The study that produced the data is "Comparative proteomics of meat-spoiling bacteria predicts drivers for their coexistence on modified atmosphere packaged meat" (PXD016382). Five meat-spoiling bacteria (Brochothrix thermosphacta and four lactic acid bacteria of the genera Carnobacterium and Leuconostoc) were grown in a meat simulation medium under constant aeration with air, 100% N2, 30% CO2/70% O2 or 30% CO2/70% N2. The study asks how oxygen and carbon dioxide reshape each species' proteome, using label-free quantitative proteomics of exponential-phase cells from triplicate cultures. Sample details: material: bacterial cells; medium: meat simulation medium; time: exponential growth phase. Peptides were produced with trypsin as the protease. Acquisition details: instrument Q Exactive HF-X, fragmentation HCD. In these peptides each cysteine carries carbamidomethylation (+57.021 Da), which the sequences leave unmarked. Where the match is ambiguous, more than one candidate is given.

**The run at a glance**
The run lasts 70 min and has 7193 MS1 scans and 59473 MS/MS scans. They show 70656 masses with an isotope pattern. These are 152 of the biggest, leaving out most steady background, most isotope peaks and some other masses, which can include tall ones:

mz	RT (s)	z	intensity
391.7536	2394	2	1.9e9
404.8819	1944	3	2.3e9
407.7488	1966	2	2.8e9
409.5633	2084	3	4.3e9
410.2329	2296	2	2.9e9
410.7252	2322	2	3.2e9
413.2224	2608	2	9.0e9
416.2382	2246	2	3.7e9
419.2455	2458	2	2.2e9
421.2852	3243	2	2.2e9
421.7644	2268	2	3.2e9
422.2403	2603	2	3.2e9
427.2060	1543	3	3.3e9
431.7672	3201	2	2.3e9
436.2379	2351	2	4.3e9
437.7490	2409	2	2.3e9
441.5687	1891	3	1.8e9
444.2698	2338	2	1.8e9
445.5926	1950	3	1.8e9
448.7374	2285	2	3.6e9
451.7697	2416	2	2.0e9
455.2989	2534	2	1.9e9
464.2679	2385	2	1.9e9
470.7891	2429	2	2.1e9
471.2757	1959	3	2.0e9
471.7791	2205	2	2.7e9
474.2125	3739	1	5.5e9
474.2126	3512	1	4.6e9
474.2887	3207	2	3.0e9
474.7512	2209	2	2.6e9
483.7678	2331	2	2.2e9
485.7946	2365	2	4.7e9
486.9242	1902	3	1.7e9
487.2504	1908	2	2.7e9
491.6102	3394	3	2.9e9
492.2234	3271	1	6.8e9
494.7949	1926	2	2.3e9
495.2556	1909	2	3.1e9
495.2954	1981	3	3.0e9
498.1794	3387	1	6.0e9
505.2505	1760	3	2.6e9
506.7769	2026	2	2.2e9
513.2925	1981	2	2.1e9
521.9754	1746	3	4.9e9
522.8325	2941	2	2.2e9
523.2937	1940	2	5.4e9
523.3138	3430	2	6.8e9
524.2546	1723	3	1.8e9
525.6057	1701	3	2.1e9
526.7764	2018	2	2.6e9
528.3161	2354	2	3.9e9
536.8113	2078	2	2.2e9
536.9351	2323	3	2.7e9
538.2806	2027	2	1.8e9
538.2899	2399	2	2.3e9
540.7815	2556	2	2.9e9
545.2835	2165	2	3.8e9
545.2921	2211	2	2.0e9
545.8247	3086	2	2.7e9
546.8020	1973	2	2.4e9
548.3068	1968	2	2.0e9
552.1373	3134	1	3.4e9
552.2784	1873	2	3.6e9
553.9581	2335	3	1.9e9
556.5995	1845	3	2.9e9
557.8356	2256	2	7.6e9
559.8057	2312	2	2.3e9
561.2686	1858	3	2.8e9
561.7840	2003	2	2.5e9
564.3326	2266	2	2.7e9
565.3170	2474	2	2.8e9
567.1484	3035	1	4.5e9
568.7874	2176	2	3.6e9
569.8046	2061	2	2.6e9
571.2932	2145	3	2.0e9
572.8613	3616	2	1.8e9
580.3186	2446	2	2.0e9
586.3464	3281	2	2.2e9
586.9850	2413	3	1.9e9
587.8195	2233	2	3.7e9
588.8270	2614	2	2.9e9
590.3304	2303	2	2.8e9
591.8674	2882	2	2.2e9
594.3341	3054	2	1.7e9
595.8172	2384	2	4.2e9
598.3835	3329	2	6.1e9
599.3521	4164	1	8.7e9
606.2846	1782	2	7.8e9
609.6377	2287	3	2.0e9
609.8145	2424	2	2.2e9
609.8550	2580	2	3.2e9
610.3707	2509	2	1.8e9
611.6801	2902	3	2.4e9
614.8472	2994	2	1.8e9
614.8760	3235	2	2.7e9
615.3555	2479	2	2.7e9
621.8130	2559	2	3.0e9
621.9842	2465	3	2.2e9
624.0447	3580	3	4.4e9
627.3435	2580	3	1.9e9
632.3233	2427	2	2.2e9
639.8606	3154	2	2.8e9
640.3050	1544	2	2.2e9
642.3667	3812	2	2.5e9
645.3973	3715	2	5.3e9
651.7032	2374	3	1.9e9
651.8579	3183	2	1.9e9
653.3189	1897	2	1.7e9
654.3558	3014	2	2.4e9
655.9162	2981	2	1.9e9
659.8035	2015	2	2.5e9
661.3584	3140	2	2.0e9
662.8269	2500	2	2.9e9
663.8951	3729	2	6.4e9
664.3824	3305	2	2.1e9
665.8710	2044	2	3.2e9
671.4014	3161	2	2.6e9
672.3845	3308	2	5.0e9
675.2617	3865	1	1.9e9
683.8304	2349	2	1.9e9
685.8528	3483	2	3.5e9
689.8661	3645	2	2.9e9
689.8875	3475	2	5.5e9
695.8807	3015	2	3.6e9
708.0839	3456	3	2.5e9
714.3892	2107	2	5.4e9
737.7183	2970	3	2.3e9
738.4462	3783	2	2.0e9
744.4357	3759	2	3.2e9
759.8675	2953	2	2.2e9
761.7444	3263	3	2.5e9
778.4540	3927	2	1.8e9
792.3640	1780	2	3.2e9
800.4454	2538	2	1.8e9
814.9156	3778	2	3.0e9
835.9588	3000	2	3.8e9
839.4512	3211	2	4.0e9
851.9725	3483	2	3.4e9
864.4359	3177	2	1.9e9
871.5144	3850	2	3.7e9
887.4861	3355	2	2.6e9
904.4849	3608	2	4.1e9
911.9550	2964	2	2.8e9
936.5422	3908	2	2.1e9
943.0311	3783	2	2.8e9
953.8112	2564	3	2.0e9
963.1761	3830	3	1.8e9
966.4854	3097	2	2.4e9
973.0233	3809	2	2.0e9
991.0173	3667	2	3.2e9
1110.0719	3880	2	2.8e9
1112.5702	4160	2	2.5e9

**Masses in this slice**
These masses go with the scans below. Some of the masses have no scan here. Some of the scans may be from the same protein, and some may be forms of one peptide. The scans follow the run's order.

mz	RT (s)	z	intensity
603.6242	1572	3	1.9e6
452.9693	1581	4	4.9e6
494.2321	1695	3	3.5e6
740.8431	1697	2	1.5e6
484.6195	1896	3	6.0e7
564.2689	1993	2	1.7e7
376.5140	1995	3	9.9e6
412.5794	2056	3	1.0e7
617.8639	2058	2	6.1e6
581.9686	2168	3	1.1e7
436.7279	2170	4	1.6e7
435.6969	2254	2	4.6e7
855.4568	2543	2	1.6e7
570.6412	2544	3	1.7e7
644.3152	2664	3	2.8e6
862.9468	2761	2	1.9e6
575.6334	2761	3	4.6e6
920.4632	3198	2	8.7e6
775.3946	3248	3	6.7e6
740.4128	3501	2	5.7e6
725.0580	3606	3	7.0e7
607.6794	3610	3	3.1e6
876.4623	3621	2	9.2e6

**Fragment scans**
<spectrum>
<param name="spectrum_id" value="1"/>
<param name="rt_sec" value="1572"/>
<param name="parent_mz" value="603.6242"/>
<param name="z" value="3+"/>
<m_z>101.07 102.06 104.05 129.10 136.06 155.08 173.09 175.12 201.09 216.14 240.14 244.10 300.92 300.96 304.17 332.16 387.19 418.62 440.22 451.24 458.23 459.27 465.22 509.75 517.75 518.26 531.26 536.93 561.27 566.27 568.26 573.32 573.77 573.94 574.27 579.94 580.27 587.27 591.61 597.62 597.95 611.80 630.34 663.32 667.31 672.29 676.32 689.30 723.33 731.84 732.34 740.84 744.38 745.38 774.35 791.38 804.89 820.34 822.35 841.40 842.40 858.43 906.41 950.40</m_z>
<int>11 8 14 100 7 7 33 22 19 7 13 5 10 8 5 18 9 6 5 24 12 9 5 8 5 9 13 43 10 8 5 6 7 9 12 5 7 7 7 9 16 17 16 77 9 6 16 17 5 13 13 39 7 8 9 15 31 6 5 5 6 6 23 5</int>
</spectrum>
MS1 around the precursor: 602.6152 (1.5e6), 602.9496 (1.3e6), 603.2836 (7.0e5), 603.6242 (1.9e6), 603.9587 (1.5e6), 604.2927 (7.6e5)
Candidate: AEKEETSKDQPDFER [confident, 99%]
What each peak is: 101.07 imm(Q), 102.06 imm(E), 173.09 a2+, 175.12 y1+, 201.09 b2+, 216.14 int SK, 244.10 int DQ, 304.17 y2+, 332.16 y5++, 387.19 y6-H2O++, 440.22 b4-H2O+, 451.24 y3+, 458.23 b4+, 509.75 b9++, 517.75 y8++, 536.93 y13+++, 561.27 y9++, 566.27 y4+, 573.77 b10++, 579.94 y14+++, 580.27 y14+++ isotope, 587.27 b5+, 597.62 p-H2O+++, 597.95 p-NH3+++, 611.80 y10++, 663.32 y5+, 667.31 y11-H2O++, 676.32 y11++, 731.84 y12-H2O++, 732.34 y12-NH3++, 740.84 y12++, 774.35 y6-NH3+, 791.38 y6+, 804.89 y13++, 906.41 y7+
Apparently also in the isolation window: KGEMQDMQNNGNGQVR, charge 3, m/z 602.62; its peaks: 459.27 y4+, 573.32 y5+, 630.34 y6+, 689.30 b6+, 744.38 y7+, 820.34 b7+, 858.43 y8+

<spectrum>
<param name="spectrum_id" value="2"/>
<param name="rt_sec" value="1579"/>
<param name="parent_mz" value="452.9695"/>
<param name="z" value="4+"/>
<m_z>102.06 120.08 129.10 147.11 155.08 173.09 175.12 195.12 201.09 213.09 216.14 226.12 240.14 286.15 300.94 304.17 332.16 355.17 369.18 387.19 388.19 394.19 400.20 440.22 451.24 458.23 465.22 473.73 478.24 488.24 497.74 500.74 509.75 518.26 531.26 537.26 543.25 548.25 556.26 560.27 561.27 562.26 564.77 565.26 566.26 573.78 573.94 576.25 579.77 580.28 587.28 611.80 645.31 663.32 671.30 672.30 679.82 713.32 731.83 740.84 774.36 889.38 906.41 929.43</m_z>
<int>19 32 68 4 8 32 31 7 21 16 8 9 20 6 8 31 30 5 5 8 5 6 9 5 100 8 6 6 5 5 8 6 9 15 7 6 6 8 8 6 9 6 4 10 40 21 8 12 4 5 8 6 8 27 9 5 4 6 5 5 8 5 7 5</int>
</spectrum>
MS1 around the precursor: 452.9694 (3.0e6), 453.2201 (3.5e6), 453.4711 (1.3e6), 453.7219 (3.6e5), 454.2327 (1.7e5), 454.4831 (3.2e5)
Same neutral mass as scan 1, in a different charge state and at about the same time. The peaks in common include scan 1's y3+, y4+, y5+, y5++, y7+, y9++, y10++ and y12++.
Candidate: AEKEETSKDQPDFER [confident, 99%]
What each peak is: 102.06 imm(E), 120.08 imm(F), 173.09 a2+, 175.12 y1+, 201.09 b2+, 213.09 int PD, 216.14 int SK, 226.12 y3++, 286.15 y2-H2O+, 304.17 y2+, 332.16 y5++, 387.19 y6-H2O++, 440.22 b4-H2O+, 451.24 y3+, 458.23 b4+, 488.24 int KEET, 500.74 b9-H2O++, 509.75 b9++, 548.25 y4-H2O+, 561.27 y9++, 564.77 b10-H2O++, 565.26 b10-NH3++, 566.26 y4+, 573.78 b10++, 587.28 b5+, 611.80 y10++, 645.31 y5-H2O+, 663.32 y5+, 671.30 b12-NH3++, 679.82 b12++, 731.83 y12-H2O++, 740.84 y12++, 774.36 y6-NH3+, 889.38 y7-NH3+, 906.41 y7+

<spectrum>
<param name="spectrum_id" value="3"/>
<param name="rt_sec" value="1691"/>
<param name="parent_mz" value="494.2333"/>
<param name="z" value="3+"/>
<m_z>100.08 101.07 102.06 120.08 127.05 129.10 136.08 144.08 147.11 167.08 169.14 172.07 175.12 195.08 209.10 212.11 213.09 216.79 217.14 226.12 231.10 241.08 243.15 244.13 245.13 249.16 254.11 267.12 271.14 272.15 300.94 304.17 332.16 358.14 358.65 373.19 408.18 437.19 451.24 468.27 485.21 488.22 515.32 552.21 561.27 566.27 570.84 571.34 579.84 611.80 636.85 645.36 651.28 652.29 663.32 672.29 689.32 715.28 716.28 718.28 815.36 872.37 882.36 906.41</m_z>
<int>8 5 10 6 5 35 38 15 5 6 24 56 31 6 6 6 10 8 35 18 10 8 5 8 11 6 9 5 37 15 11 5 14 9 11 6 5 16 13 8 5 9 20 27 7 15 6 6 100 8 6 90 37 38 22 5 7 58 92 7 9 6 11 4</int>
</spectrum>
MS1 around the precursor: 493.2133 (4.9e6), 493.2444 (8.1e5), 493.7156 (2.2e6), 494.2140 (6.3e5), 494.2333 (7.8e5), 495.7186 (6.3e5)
Against scan 2, this peptide measures about 328.17 Da lighter. The peaks in common include scan 2's y3+, y3++, y4+, y5+, y5++, y7+, y9++ and y10++.
Candidate: EETSKDQPDFER [probable, 90%]
What each peak is: 101.07 imm(Q), 102.06 a1+, 120.08 imm(F), 175.12 y1+, 226.12 y3++, 231.10 a2+, 241.08 b2-H2O+, 304.17 y2+, 332.16 y5++, 451.24 y3+, 561.27 y9++, 566.27 y4+, 611.80 y10++, 663.32 y5+, 672.29 b6-H2O+, 906.41 y7+
Apparently also in the isolation window: NGVYDM[Oxidation]DR, charge 2, m/z 493.21; its peaks: 172.07 b2+, 271.14 b3+, 437.19 y3+, 552.21 y4+, 715.28 y5+

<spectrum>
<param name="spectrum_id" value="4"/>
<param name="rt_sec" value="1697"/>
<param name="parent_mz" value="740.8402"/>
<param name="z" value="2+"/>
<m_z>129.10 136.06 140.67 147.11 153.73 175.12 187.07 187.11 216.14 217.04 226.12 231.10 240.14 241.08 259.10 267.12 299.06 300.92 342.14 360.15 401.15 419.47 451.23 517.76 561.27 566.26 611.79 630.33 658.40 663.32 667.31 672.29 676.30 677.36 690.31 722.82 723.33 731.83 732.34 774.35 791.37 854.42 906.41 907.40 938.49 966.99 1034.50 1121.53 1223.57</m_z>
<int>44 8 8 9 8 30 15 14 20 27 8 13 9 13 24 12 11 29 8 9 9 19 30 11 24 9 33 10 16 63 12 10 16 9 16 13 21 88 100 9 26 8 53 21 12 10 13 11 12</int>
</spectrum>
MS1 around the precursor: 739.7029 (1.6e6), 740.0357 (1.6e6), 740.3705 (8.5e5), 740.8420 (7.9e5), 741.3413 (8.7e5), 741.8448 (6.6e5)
The same neutral mass as scan 3, in a different charge state and at about the same time. Recurring here: scan 3's y1+, y3+, y4+, y5+, y7+, y9++ and y10++.
Candidate: EETSKDQPDFER [confident, 99%]
What each peak is: 175.12 y1+, 216.14 int SK, 226.12 int QP, 231.10 a2+, 241.08 b2-H2O+, 259.10 b2+, 342.14 b3-H2O+, 360.15 b3+, 451.23 y3+, 517.76 y8++, 561.27 y9++, 566.26 y4+, 611.79 y10++, 663.32 y5+, 667.31 y11-H2O++, 672.29 b6-H2O+, 676.30 y11++, 690.31 b6+, 731.83 p-H2O++, 732.34 p-NH3++, 774.35 y6-NH3+, 791.37 y6+, 906.41 y7+, 1034.50 y8+, 1121.53 y9+

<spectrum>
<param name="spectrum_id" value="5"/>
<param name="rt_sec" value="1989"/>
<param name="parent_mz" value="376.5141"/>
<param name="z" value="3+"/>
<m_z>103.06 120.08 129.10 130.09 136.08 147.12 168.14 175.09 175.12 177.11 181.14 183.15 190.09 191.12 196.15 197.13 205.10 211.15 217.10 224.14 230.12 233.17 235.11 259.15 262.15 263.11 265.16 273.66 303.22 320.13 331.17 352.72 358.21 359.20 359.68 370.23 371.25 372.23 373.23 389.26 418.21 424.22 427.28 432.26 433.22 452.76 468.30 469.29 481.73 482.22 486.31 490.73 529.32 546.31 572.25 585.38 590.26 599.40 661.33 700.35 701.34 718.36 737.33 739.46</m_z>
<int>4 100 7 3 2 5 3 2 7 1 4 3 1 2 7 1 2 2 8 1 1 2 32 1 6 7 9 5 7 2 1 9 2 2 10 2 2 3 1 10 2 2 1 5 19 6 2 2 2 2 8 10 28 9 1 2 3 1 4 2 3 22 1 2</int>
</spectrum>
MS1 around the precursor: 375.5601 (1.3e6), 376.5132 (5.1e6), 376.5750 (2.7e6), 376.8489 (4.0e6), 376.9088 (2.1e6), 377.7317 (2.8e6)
Candidate: FDFGDNREK [confident, 99%]
What each peak is: 120.08 imm(F), 129.10 y1-H2O+, 130.09 y1-NH3+, 147.12 y1+, 177.11 int FG-CO, 205.10 int FG, 235.11 a2+, 263.11 b2+, 273.66 y4++, 320.13 int DFG, 331.17 y5++, 359.68 y6++, 432.26 y3+, 433.22 y7++, 481.73 y8-H2O++, 482.22 y8-NH3++, 490.73 y8++, 546.31 y4+, 661.33 y5+, 700.35 y6-H2O+, 701.34 y6-NH3+, 718.36 y6+
Apparently also in the isolation window: KFIPIPEKR, charge 3, m/z 376.57; its peaks: 175.12 y1+, 303.22 y2+, 389.26 b3+, 486.31 b4+, 529.32 y4+, 599.40 b5+, 739.46 y6+

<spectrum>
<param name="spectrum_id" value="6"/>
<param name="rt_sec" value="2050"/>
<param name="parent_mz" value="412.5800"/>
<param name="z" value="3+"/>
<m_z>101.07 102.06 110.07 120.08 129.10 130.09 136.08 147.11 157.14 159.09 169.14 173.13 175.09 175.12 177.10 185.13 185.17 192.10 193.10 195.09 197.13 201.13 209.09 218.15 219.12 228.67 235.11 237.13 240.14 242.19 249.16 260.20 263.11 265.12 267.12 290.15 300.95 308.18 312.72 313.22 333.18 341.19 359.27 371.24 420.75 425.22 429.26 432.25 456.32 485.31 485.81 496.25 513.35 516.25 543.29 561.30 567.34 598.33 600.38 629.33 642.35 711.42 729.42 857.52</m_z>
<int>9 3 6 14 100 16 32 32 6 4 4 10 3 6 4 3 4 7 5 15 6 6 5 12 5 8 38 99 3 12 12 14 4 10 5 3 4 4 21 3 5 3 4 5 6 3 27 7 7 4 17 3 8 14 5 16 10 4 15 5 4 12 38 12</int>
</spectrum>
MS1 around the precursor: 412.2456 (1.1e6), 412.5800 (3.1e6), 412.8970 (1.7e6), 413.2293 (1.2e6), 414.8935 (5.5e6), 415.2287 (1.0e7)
Candidate: TYLKESGPVIK picked at isotope +1 [confident, 99%]
What each peak is: 102.06 imm(E), 129.10 y1-H2O+, 130.09 y1-NH3+, 136.08 imm(Y), 147.11 y1+, 169.14 int PV-CO, 197.13 int PV, 228.67 y4++, 237.13 a2+, 242.19 y2-H2O+, 260.20 y2+, 265.12 b2+, 341.19 int SGPV, 359.27 y3+, 371.24 int LKE, 420.75 y8-NH3++, 429.26 y8++, 456.32 y4+, 485.81 y9++, 513.35 y5+, 567.34 y10++, 600.38 y6+, 711.42 y7-H2O+, 729.42 y7+, 857.52 y8+

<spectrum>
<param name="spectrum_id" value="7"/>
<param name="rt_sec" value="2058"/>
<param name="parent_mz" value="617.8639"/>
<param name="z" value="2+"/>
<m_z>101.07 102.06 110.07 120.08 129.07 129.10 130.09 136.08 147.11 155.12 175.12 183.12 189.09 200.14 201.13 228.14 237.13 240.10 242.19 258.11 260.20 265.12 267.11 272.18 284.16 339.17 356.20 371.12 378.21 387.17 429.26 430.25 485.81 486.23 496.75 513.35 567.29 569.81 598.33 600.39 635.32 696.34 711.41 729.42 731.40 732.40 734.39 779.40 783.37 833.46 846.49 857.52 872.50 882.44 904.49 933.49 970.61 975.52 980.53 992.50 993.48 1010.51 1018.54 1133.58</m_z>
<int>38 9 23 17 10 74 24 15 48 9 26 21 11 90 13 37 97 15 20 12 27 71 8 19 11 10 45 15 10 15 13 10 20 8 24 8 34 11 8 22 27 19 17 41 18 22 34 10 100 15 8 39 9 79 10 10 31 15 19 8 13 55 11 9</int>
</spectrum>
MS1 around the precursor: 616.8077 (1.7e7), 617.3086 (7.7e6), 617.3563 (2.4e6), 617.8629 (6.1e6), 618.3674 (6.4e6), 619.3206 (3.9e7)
Candidate: TYLKESGPVIK [confident, 99%]
What each peak is: 102.06 imm(E), 129.10 y1-H2O+, 130.09 y1-NH3+, 136.08 imm(Y), 147.11 y1+, 237.13 a2+, 242.19 y2-H2O+, 260.20 y2+, 265.12 b2+, 378.21 b3+, 429.26 y8++, 485.81 y9++, 513.35 y5+, 600.39 y6+, 711.41 y7-H2O+, 729.42 y7+, 779.40 b7+, 857.52 y8+, 970.61 y9+

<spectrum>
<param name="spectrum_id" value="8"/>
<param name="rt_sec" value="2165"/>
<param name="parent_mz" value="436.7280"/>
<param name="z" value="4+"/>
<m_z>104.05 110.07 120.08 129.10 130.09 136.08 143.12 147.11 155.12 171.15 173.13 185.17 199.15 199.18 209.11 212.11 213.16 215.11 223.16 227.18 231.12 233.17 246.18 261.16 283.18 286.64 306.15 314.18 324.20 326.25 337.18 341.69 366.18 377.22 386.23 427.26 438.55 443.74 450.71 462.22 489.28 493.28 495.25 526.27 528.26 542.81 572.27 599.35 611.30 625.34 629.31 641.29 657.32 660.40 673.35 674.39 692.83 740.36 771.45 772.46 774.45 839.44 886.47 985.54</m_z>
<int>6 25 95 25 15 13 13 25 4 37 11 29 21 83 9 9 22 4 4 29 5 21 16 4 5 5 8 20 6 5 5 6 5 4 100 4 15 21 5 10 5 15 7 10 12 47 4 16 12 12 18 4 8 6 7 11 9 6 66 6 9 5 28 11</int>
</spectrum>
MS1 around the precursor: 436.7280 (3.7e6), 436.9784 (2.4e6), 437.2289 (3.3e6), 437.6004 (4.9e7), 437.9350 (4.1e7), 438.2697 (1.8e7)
Candidate: FLVAHECTIHQNFK [probable, 90%]
What each peak is: 110.07 imm(H), 120.08 imm(F), 129.10 y1-H2O+, 130.09 y1-NH3+, 147.11 y1+, 233.17 a2+, 261.16 b2+, 337.18 y5++, 438.55 y10+++, 462.22 y11+++, 495.25 y12+++, 657.32 y10++, 673.35 y5+, 692.83 y11++
Apparently also in the isolation window: IIVVDPGKNEVK, charge 3, m/z 437.60; its peaks: 227.18 b2+, 246.18 y2+, 326.25 b3+, 489.28 y4+, 674.39 y6+, 771.45 y7+, 886.47 y8+, 985.54 y9+

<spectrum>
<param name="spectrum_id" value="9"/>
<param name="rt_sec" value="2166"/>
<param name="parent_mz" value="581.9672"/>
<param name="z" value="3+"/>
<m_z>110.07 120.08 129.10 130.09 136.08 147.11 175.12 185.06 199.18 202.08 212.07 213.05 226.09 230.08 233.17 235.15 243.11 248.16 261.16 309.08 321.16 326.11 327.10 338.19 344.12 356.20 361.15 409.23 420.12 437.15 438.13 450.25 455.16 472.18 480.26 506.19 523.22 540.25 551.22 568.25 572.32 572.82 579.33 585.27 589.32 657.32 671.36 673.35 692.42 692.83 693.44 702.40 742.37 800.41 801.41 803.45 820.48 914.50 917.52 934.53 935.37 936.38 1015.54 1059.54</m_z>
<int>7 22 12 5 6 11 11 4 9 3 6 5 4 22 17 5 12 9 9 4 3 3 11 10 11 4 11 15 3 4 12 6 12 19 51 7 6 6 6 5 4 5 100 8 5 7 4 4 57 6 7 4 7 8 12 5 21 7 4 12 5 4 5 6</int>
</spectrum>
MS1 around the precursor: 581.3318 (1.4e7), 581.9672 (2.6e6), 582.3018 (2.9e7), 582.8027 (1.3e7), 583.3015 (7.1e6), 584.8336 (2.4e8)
The same neutral mass as scan 8, at another charge and at about the same time. Recurring here: that scan's b2+, y1+, y5+, y10++ and y11++.
Candidate: FLVAHECTIHQNFK [probable, 90%]
What each peak is: 110.07 imm(H), 120.08 imm(F), 129.10 y1-H2O+, 130.09 y1-NH3+, 147.11 y1+, 233.17 a2+, 261.16 b2+, 657.32 y10++, 673.35 y5+, 692.83 y11++, 742.37 y12++
Apparently also in the isolation window: DNNQIVAAYR, charge 2, m/z 582.30; its peaks: 175.12 y1+, 230.08 b2+, 338.19 y2+, 344.12 b3+, 409.23 y3+, 472.18 b4+, 480.26 y4+, 579.33 y5+, 585.27 b5+, 692.42 y6+, 820.48 y7+

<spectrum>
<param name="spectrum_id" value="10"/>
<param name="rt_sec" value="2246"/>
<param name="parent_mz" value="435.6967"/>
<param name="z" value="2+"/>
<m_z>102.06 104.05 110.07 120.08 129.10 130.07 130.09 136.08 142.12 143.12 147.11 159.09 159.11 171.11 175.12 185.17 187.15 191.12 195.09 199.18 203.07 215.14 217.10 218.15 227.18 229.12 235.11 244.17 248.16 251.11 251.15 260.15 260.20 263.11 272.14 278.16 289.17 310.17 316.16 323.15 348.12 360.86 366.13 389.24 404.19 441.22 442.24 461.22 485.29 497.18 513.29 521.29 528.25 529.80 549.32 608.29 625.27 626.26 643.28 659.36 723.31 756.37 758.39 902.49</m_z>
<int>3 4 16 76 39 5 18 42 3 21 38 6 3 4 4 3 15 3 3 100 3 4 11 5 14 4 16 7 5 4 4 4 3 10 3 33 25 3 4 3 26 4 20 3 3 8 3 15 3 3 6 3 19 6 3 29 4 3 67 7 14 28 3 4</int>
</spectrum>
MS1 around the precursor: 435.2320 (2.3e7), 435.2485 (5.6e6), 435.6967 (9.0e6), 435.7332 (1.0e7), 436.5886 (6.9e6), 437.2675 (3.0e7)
Against scan 5, the neutral mass is about 257.14 Da lighter. The peaks in common include that scan's b2+. Shifted by that mass: scan 5's y3+ to 175.12 (y1+ here), y4+ to 289.17 (y2+ here), y5+ to 404.19 (y3+ here), y6+ to 461.22 (y4+ here).
Candidate: FDFGDNR [confident, 99%]
What each peak is: 120.08 imm(F), 175.12 y1+, 235.11 a2+, 263.11 b2+, 272.14 y2-NH3+, 289.17 y2+, 404.19 y3+, 461.22 y4+, 608.29 y5+, 723.31 y6+

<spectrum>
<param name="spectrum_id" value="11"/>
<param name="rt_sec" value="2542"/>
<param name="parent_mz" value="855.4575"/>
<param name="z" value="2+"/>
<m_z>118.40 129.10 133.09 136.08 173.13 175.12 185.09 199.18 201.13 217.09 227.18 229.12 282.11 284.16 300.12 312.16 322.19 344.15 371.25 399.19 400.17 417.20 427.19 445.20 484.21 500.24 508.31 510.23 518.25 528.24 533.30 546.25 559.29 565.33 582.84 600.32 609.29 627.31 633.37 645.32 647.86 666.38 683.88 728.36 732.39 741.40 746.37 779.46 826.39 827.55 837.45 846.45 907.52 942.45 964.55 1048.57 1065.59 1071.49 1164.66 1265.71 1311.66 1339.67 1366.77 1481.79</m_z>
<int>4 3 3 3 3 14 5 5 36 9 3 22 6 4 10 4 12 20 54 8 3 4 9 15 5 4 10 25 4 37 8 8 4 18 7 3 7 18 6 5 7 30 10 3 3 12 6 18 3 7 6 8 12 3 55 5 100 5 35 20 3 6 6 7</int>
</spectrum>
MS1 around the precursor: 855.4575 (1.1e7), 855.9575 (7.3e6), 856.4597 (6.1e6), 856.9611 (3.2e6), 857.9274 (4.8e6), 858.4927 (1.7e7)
Candidate: DIDTTVTGQITGHPVR [confident, 99%]
What each peak is: 175.12 y1+, 201.13 a2+, 217.09 int DT, 229.12 b2+, 344.15 b3+, 371.25 y3+, 417.20 a4+, 427.19 b4-H2O+, 445.20 b4+, 508.31 y4+, 518.25 a5+, 528.24 b5-H2O+, 533.30 y10++, 546.25 b5+, 565.33 y5+, 582.84 y11++, 627.31 b6-H2O+, 633.37 y12++, 645.32 b6+, 666.38 y6+, 683.88 y13++, 728.36 b7-H2O+, 732.39 y14-H2O++, 741.40 y14++, 746.37 b7+, 779.46 y7+, 846.45 p-H2O++, 907.52 y8+, 964.55 y9+, 1048.57 y10-NH3+, 1065.59 y10+, 1164.66 y11+, 1265.71 y12+, 1311.66 a13+, 1339.67 b13+, 1366.77 y13+, 1481.79 y14+

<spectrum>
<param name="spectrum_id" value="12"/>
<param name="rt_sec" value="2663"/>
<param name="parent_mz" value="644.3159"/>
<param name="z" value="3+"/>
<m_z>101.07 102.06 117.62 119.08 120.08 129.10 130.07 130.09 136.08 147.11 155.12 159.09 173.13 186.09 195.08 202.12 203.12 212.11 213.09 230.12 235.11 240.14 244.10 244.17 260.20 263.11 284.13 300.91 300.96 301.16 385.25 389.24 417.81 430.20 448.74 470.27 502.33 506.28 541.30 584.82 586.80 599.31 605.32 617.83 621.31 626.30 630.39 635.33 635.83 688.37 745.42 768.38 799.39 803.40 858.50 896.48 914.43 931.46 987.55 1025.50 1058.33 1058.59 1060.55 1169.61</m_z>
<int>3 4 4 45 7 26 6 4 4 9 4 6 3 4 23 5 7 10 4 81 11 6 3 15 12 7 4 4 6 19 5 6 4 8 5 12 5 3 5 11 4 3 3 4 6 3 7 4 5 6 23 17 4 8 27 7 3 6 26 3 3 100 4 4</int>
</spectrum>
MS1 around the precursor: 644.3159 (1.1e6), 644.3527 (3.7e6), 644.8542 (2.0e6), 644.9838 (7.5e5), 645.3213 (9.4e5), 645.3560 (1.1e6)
Candidate: VMKPDNWEQDFAPEPK [probable, 90%]
What each peak is: 101.07 imm(Q), 102.06 imm(E), 120.08 imm(F), 129.10 y1-H2O+, 130.09 y1-NH3+, 147.11 y1+, 159.09 imm(W), 203.12 a2+, 244.17 y2+, 470.27 y4+, 541.30 y5+, 688.37 y6+, 803.40 y7+, 914.43 y8-NH3+, 931.46 y8+
Apparently also in the isolation window: TQAELDQLELK, charge 2, m/z 644.35; its peaks: 230.12 b2+, 260.20 y2+, 301.16 b3+, 389.24 y3+, 430.20 b4+, 502.33 y4+, 630.39 y5+, 745.42 y6+, 858.50 y7+, 987.55 y8+, 1058.59 y9+

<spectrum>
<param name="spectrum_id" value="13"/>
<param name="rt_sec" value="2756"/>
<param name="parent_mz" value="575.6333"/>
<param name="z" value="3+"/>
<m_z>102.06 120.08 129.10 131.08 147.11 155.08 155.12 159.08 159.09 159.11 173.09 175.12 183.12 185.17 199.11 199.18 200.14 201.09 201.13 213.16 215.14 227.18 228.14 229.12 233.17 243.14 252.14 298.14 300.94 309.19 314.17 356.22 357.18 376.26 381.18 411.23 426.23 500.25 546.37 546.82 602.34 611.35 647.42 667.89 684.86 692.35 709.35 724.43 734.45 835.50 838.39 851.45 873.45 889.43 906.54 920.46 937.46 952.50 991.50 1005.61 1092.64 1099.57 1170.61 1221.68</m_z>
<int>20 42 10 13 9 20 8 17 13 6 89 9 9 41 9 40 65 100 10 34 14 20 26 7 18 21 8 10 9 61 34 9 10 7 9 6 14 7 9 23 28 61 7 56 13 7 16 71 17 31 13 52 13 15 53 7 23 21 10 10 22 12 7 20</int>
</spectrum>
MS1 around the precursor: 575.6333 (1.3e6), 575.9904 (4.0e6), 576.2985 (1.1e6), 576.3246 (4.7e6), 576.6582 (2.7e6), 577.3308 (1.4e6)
Candidate: NIEPTAFTPEEALHR [probable, 90%]
What each peak is: 102.06 imm(E), 120.08 imm(F), 175.12 y1+, 200.14 a2+, 228.14 b2+, 357.18 b3+, 426.23 y7++, 684.86 y12++, 851.45 y7+, 952.50 y8+, 1099.57 y9+, 1170.61 y10+

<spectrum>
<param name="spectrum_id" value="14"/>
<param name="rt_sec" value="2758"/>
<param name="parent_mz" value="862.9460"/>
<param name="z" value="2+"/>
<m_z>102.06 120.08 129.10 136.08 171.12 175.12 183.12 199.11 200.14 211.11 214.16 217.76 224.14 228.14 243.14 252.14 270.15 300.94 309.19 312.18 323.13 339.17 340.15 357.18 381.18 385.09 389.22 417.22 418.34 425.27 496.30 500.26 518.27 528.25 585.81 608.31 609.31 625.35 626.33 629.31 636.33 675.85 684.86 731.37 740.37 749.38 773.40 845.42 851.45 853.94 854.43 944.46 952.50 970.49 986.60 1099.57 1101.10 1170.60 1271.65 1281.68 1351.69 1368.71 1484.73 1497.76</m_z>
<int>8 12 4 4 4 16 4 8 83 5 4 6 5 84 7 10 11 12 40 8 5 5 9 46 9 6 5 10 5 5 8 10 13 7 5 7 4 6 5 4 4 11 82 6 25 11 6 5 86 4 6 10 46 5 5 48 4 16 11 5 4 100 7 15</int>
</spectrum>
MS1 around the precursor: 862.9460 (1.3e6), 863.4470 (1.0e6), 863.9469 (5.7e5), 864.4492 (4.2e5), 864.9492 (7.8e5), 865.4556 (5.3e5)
The same neutral mass as scan 13, at another charge and at about the same time. The peaks in common include that scan's b2+, b3+, y1+, y7+, y8+, y9+, y10+ and y12++.
Candidate: NIEPTAFTPEEALHR [confident, 99%]
What each peak is: 102.06 imm(E), 120.08 imm(F), 171.12 int PT-CO, 175.12 y1+, 199.11 int PT, 200.14 a2+, 211.11 b2-NH3+, 228.14 b2+, 243.14 int IE, 252.14 int PTA-H2O, 270.15 int PTA, 312.18 y2+, 339.17 b3-H2O+, 340.15 b3-NH3+, 357.18 b3+, 417.22 y7-H2O++, 425.27 y3+, 496.30 y4+, 518.27 int PTAFT, 585.81 y10++, 608.31 b6-H2O+, 625.35 y5+, 636.33 y11++, 675.85 y12-H2O++, 684.86 y12++, 740.37 y13-H2O++, 749.38 y13++, 773.40 b7+, 851.45 y7+, 853.94 p-H2O++, 854.43 p-NH3++, 952.50 y8+, 1099.57 y9+, 1170.60 y10+, 1271.65 y11+, 1351.69 y12-NH3+, 1368.71 y12+, 1497.76 y13+

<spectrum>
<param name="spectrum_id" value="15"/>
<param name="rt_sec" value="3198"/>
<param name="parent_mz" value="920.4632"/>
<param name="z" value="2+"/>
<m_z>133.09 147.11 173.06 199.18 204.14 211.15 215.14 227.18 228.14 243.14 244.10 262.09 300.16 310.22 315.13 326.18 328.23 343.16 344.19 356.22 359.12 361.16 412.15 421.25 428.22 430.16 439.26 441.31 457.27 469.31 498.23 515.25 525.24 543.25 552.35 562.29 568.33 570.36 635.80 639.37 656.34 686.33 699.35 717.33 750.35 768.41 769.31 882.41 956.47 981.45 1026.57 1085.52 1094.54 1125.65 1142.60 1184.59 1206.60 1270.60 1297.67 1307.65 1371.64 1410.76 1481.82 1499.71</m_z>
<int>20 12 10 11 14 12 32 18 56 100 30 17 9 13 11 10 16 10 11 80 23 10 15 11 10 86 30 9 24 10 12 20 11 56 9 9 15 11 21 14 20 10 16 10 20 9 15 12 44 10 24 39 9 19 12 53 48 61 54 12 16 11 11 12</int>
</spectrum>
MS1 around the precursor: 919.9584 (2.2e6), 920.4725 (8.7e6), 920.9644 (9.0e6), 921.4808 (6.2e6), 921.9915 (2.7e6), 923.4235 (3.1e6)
Candidate: DGADAIIVEGMEAGGHIGK [confident, 99%]
What each peak is: 147.11 y1+, 173.06 b2+, 204.14 y2+, 244.10 b3+, 300.16 int DAI, 315.13 int GADA, 359.12 b4+, 412.15 b5-H2O+, 430.16 b5+, 515.25 a6+, 525.24 b6-H2O+, 543.25 b6+, 568.33 y6+, 639.37 y7+, 656.34 b7+, 768.41 y8+, 956.47 y10+, 1085.52 y11+, 1184.59 y12+, 1297.67 y13+, 1410.76 y14+
Apparently also in the isolation window: IELLTPYQINM[Oxidation]DM[Oxidation]VK, charge 2, m/z 920.48; its peaks: 243.14 b2+, 356.22 b3+, 469.31 b4+, 1270.60 y10+, 1371.64 y11+

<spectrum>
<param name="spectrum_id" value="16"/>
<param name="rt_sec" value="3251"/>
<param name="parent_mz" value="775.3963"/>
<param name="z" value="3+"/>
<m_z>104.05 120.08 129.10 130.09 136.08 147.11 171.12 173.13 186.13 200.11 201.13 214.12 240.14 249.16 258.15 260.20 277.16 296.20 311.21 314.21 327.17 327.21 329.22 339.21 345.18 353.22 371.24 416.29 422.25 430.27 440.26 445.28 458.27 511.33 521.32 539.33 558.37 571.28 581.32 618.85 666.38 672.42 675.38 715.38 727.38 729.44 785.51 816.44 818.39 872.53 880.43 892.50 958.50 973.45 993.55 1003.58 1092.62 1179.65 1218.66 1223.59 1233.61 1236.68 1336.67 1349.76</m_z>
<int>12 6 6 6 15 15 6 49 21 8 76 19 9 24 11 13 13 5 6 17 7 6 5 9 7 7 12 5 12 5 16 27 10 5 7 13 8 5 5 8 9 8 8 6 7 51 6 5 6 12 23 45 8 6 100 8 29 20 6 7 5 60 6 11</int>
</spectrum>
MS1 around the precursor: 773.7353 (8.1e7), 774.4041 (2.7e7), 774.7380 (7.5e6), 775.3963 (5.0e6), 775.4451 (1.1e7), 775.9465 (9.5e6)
Candidate: RAVIDGDMDAGSMMSGQIAGLVK picked at isotope +2 [probable, 90%]
What each peak is: 104.05 imm(M), 129.10 y1-H2O+, 130.09 y1-NH3+, 147.11 y1+, 416.29 y4+, 727.38 b7+, 872.53 y9+, 973.45 b9+, 1003.58 y10+

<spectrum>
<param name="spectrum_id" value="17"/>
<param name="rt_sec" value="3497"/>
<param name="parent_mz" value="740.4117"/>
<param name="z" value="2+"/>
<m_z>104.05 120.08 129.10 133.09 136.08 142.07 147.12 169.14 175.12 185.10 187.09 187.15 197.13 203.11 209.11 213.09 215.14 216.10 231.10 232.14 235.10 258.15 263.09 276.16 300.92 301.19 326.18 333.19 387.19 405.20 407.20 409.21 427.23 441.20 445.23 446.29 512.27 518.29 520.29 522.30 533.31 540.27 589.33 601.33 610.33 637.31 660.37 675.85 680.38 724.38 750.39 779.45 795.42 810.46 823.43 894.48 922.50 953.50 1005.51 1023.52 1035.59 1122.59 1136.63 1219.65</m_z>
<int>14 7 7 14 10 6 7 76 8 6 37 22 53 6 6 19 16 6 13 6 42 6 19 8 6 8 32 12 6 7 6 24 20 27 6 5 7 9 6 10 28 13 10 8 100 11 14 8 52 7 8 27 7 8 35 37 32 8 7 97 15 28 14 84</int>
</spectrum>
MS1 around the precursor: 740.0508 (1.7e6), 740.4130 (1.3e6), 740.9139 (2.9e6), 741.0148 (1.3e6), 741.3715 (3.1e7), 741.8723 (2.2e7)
Candidate: ETLTLVYAALEEK [confident, 99%]
What each peak is: 129.10 y1-H2O+, 136.08 imm(Y), 147.12 y1+, 203.11 a2+, 213.09 b2-H2O+, 231.10 b2+, 258.15 y2-H2O+, 276.16 y2+, 326.18 b3-H2O+, 387.19 y3-H2O+, 405.20 y3+, 427.23 b4-H2O+, 445.23 b4+, 518.29 y9++, 589.33 y5+, 660.37 y6+, 823.43 y7+, 922.50 y8+, 1035.59 y9+, 1136.63 y10+
Apparently also in the isolation window: AHASNVGIASNLESAAGFLMEK, charge 3, m/z 739.71; its peaks: 209.11 b2+, 407.20 y3+, 520.29 y4+, 637.31 b7+, 724.38 y6+, 795.42 y7+, 953.50 y9+

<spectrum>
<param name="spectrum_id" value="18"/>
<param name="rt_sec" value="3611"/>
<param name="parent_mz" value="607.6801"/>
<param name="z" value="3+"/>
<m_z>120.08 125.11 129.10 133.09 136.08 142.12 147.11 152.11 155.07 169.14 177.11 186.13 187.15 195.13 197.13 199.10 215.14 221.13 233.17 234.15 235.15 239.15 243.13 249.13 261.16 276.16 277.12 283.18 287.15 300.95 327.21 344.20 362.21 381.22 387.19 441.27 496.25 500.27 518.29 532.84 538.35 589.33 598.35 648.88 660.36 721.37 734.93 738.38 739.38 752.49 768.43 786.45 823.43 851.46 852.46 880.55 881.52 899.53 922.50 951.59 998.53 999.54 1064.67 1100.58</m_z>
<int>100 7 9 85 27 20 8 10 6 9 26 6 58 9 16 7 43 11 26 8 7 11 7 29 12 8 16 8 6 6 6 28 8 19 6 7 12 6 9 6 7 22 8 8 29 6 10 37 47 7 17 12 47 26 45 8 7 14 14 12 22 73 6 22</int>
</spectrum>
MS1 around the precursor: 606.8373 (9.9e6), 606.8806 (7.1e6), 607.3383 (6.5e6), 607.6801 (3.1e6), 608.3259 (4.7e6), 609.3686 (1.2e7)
Relative to scan 17, the neutral mass is about 341.21 Da heavier. The peaks in common include scan 17's y1+, y2+, y5+, y6+, y7+ and y8+. Shifted by that mass: scan 17's b4+ to 786.45 (b7+ here).
Candidate: NVKETLTLVYAALEEK [confident, 99%]
What each peak is: 129.10 y1-H2O+, 136.08 imm(Y), 147.11 y1+, 186.13 a2+, 276.16 y2+, 387.19 y3-H2O+, 441.27 b8-H2O++, 518.29 y4+, 589.33 y5+, 660.36 y6+, 768.43 b7-H2O+, 786.45 b7+, 823.43 y7+, 881.52 b8-H2O+, 899.53 b8+, 922.50 y8+
Apparently also in the isolation window: LTFLELDFSK, charge 2, m/z 606.84; its peaks: 215.14 b2+, 362.21 b3+, 381.22 y3+, 496.25 y4+, 738.38 y6+, 851.46 y7+, 998.53 y8+

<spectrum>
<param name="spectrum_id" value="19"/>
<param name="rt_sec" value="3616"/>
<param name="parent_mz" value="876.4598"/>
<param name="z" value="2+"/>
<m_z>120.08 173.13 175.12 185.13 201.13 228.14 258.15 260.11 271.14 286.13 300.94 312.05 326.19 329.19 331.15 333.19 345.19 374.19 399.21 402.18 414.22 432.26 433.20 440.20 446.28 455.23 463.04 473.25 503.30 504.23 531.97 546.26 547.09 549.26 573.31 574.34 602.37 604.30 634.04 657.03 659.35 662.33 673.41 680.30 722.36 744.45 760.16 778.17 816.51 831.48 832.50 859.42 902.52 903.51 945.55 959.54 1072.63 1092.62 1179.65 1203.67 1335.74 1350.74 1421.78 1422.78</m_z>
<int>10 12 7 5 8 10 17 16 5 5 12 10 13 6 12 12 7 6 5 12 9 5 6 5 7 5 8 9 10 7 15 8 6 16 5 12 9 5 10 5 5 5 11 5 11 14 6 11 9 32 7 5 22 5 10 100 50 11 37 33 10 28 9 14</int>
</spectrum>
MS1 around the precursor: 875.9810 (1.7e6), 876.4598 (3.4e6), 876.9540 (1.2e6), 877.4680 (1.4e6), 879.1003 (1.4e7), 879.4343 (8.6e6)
Candidate: GMAAAFMLGASAVQLGTR [confident, 99%]
What each peak is: 120.08 imm(F), 175.12 y1+, 228.14 int VQ, 258.15 int SAV, 260.11 b3+, 329.19 int LGAS, 331.15 b4+, 333.19 y3+, 374.19 a5+, 402.18 b5+, 446.28 y4+, 549.26 b6+, 574.34 y5+, 673.41 y6+, 680.30 b7+, 744.45 y7+, 831.48 y8+, 902.52 y9+, 959.54 y10+, 1072.63 y11+, 1203.67 y12+, 1350.74 y13+, 1421.78 y14+, 1422.78 y14+ isotope

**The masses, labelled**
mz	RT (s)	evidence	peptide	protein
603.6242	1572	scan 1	AEKEETSKDQPDFER	fabK
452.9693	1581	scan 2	AEKEETSKDQPDFER	fabK
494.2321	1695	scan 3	EETSKDQPDFER	fabK
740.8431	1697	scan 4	EETSKDQPDFER	fabK
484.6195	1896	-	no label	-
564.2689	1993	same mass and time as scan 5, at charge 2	FDFGDNREK	UPF0297 protein CKN69_11375 (A0A2R8A0Z0)
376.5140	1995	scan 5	FDFGDNREK	UPF0297 protein CKN69_11375 (A0A2R8A0Z0)
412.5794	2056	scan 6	TYLKESGPVIK picked at isotope +1	UPF0297 protein CKN69_11375 (A0A2R8A0Z0)
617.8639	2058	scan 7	TYLKESGPVIK	UPF0297 protein CKN69_11375 (A0A2R8A0Z0)
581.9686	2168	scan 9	FLVAHECTIHQNFK	fabK
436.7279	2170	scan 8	FLVAHECTIHQNFK	fabK
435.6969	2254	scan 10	FDFGDNR	UPF0297 protein CKN69_11375 (A0A2R8A0Z0)
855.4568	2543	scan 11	DIDTTVTGQITGHPVR	fabK
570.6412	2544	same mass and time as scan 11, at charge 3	DIDTTVTGQITGHPVR	fabK
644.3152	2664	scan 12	VMKPDNWEQDFAPEPK	HAD family hydrolase (A0AAW8RBX5)
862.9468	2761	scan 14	NIEPTAFTPEEALHR	HAD family hydrolase (A0AAW8RBX5)
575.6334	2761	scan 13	NIEPTAFTPEEALHR	HAD family hydrolase (A0AAW8RBX5)
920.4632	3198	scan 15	DGADAIIVEGMEAGGHIGK	fabK
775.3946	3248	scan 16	RAVIDGDMDAGSMMSGQIAGLVK picked at isotope +2	fabK
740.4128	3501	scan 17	ETLTLVYAALEEK	UPF0297 protein CKN69_11375 (A0A2R8A0Z0)
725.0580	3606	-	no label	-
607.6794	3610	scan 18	NVKETLTLVYAALEEK	UPF0297 protein CKN69_11375 (A0A2R8A0Z0)
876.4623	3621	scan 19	GMAAAFMLGASAVQLGTR	fabK

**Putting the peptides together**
- Scans 1, 2, 3, 4, 8, 9, 11, 15, 16 and 19: 7 peptides of Probable nitronate monooxygenase (fabK, A0A2R8A060). These scans cover residues 129-147, 176-207, 215-230, 243-257 and 268-290 of its 318 residues.
- Scans 5, 6, 7, 10, 17 and 18: 5 peptides of UPF0297 protein CKN69_11375 (CKN69_11375, A0A2R8A0Z0). These scans cover residues 10-34 and 79-89 of its 89 residues.
- Scans 12, 13 and 14: 2 peptides of HAD family hydrolase (MX635_04950, A0AAW8RBX5). These scans cover residues 22-36 and 143-158 of its 170 residues.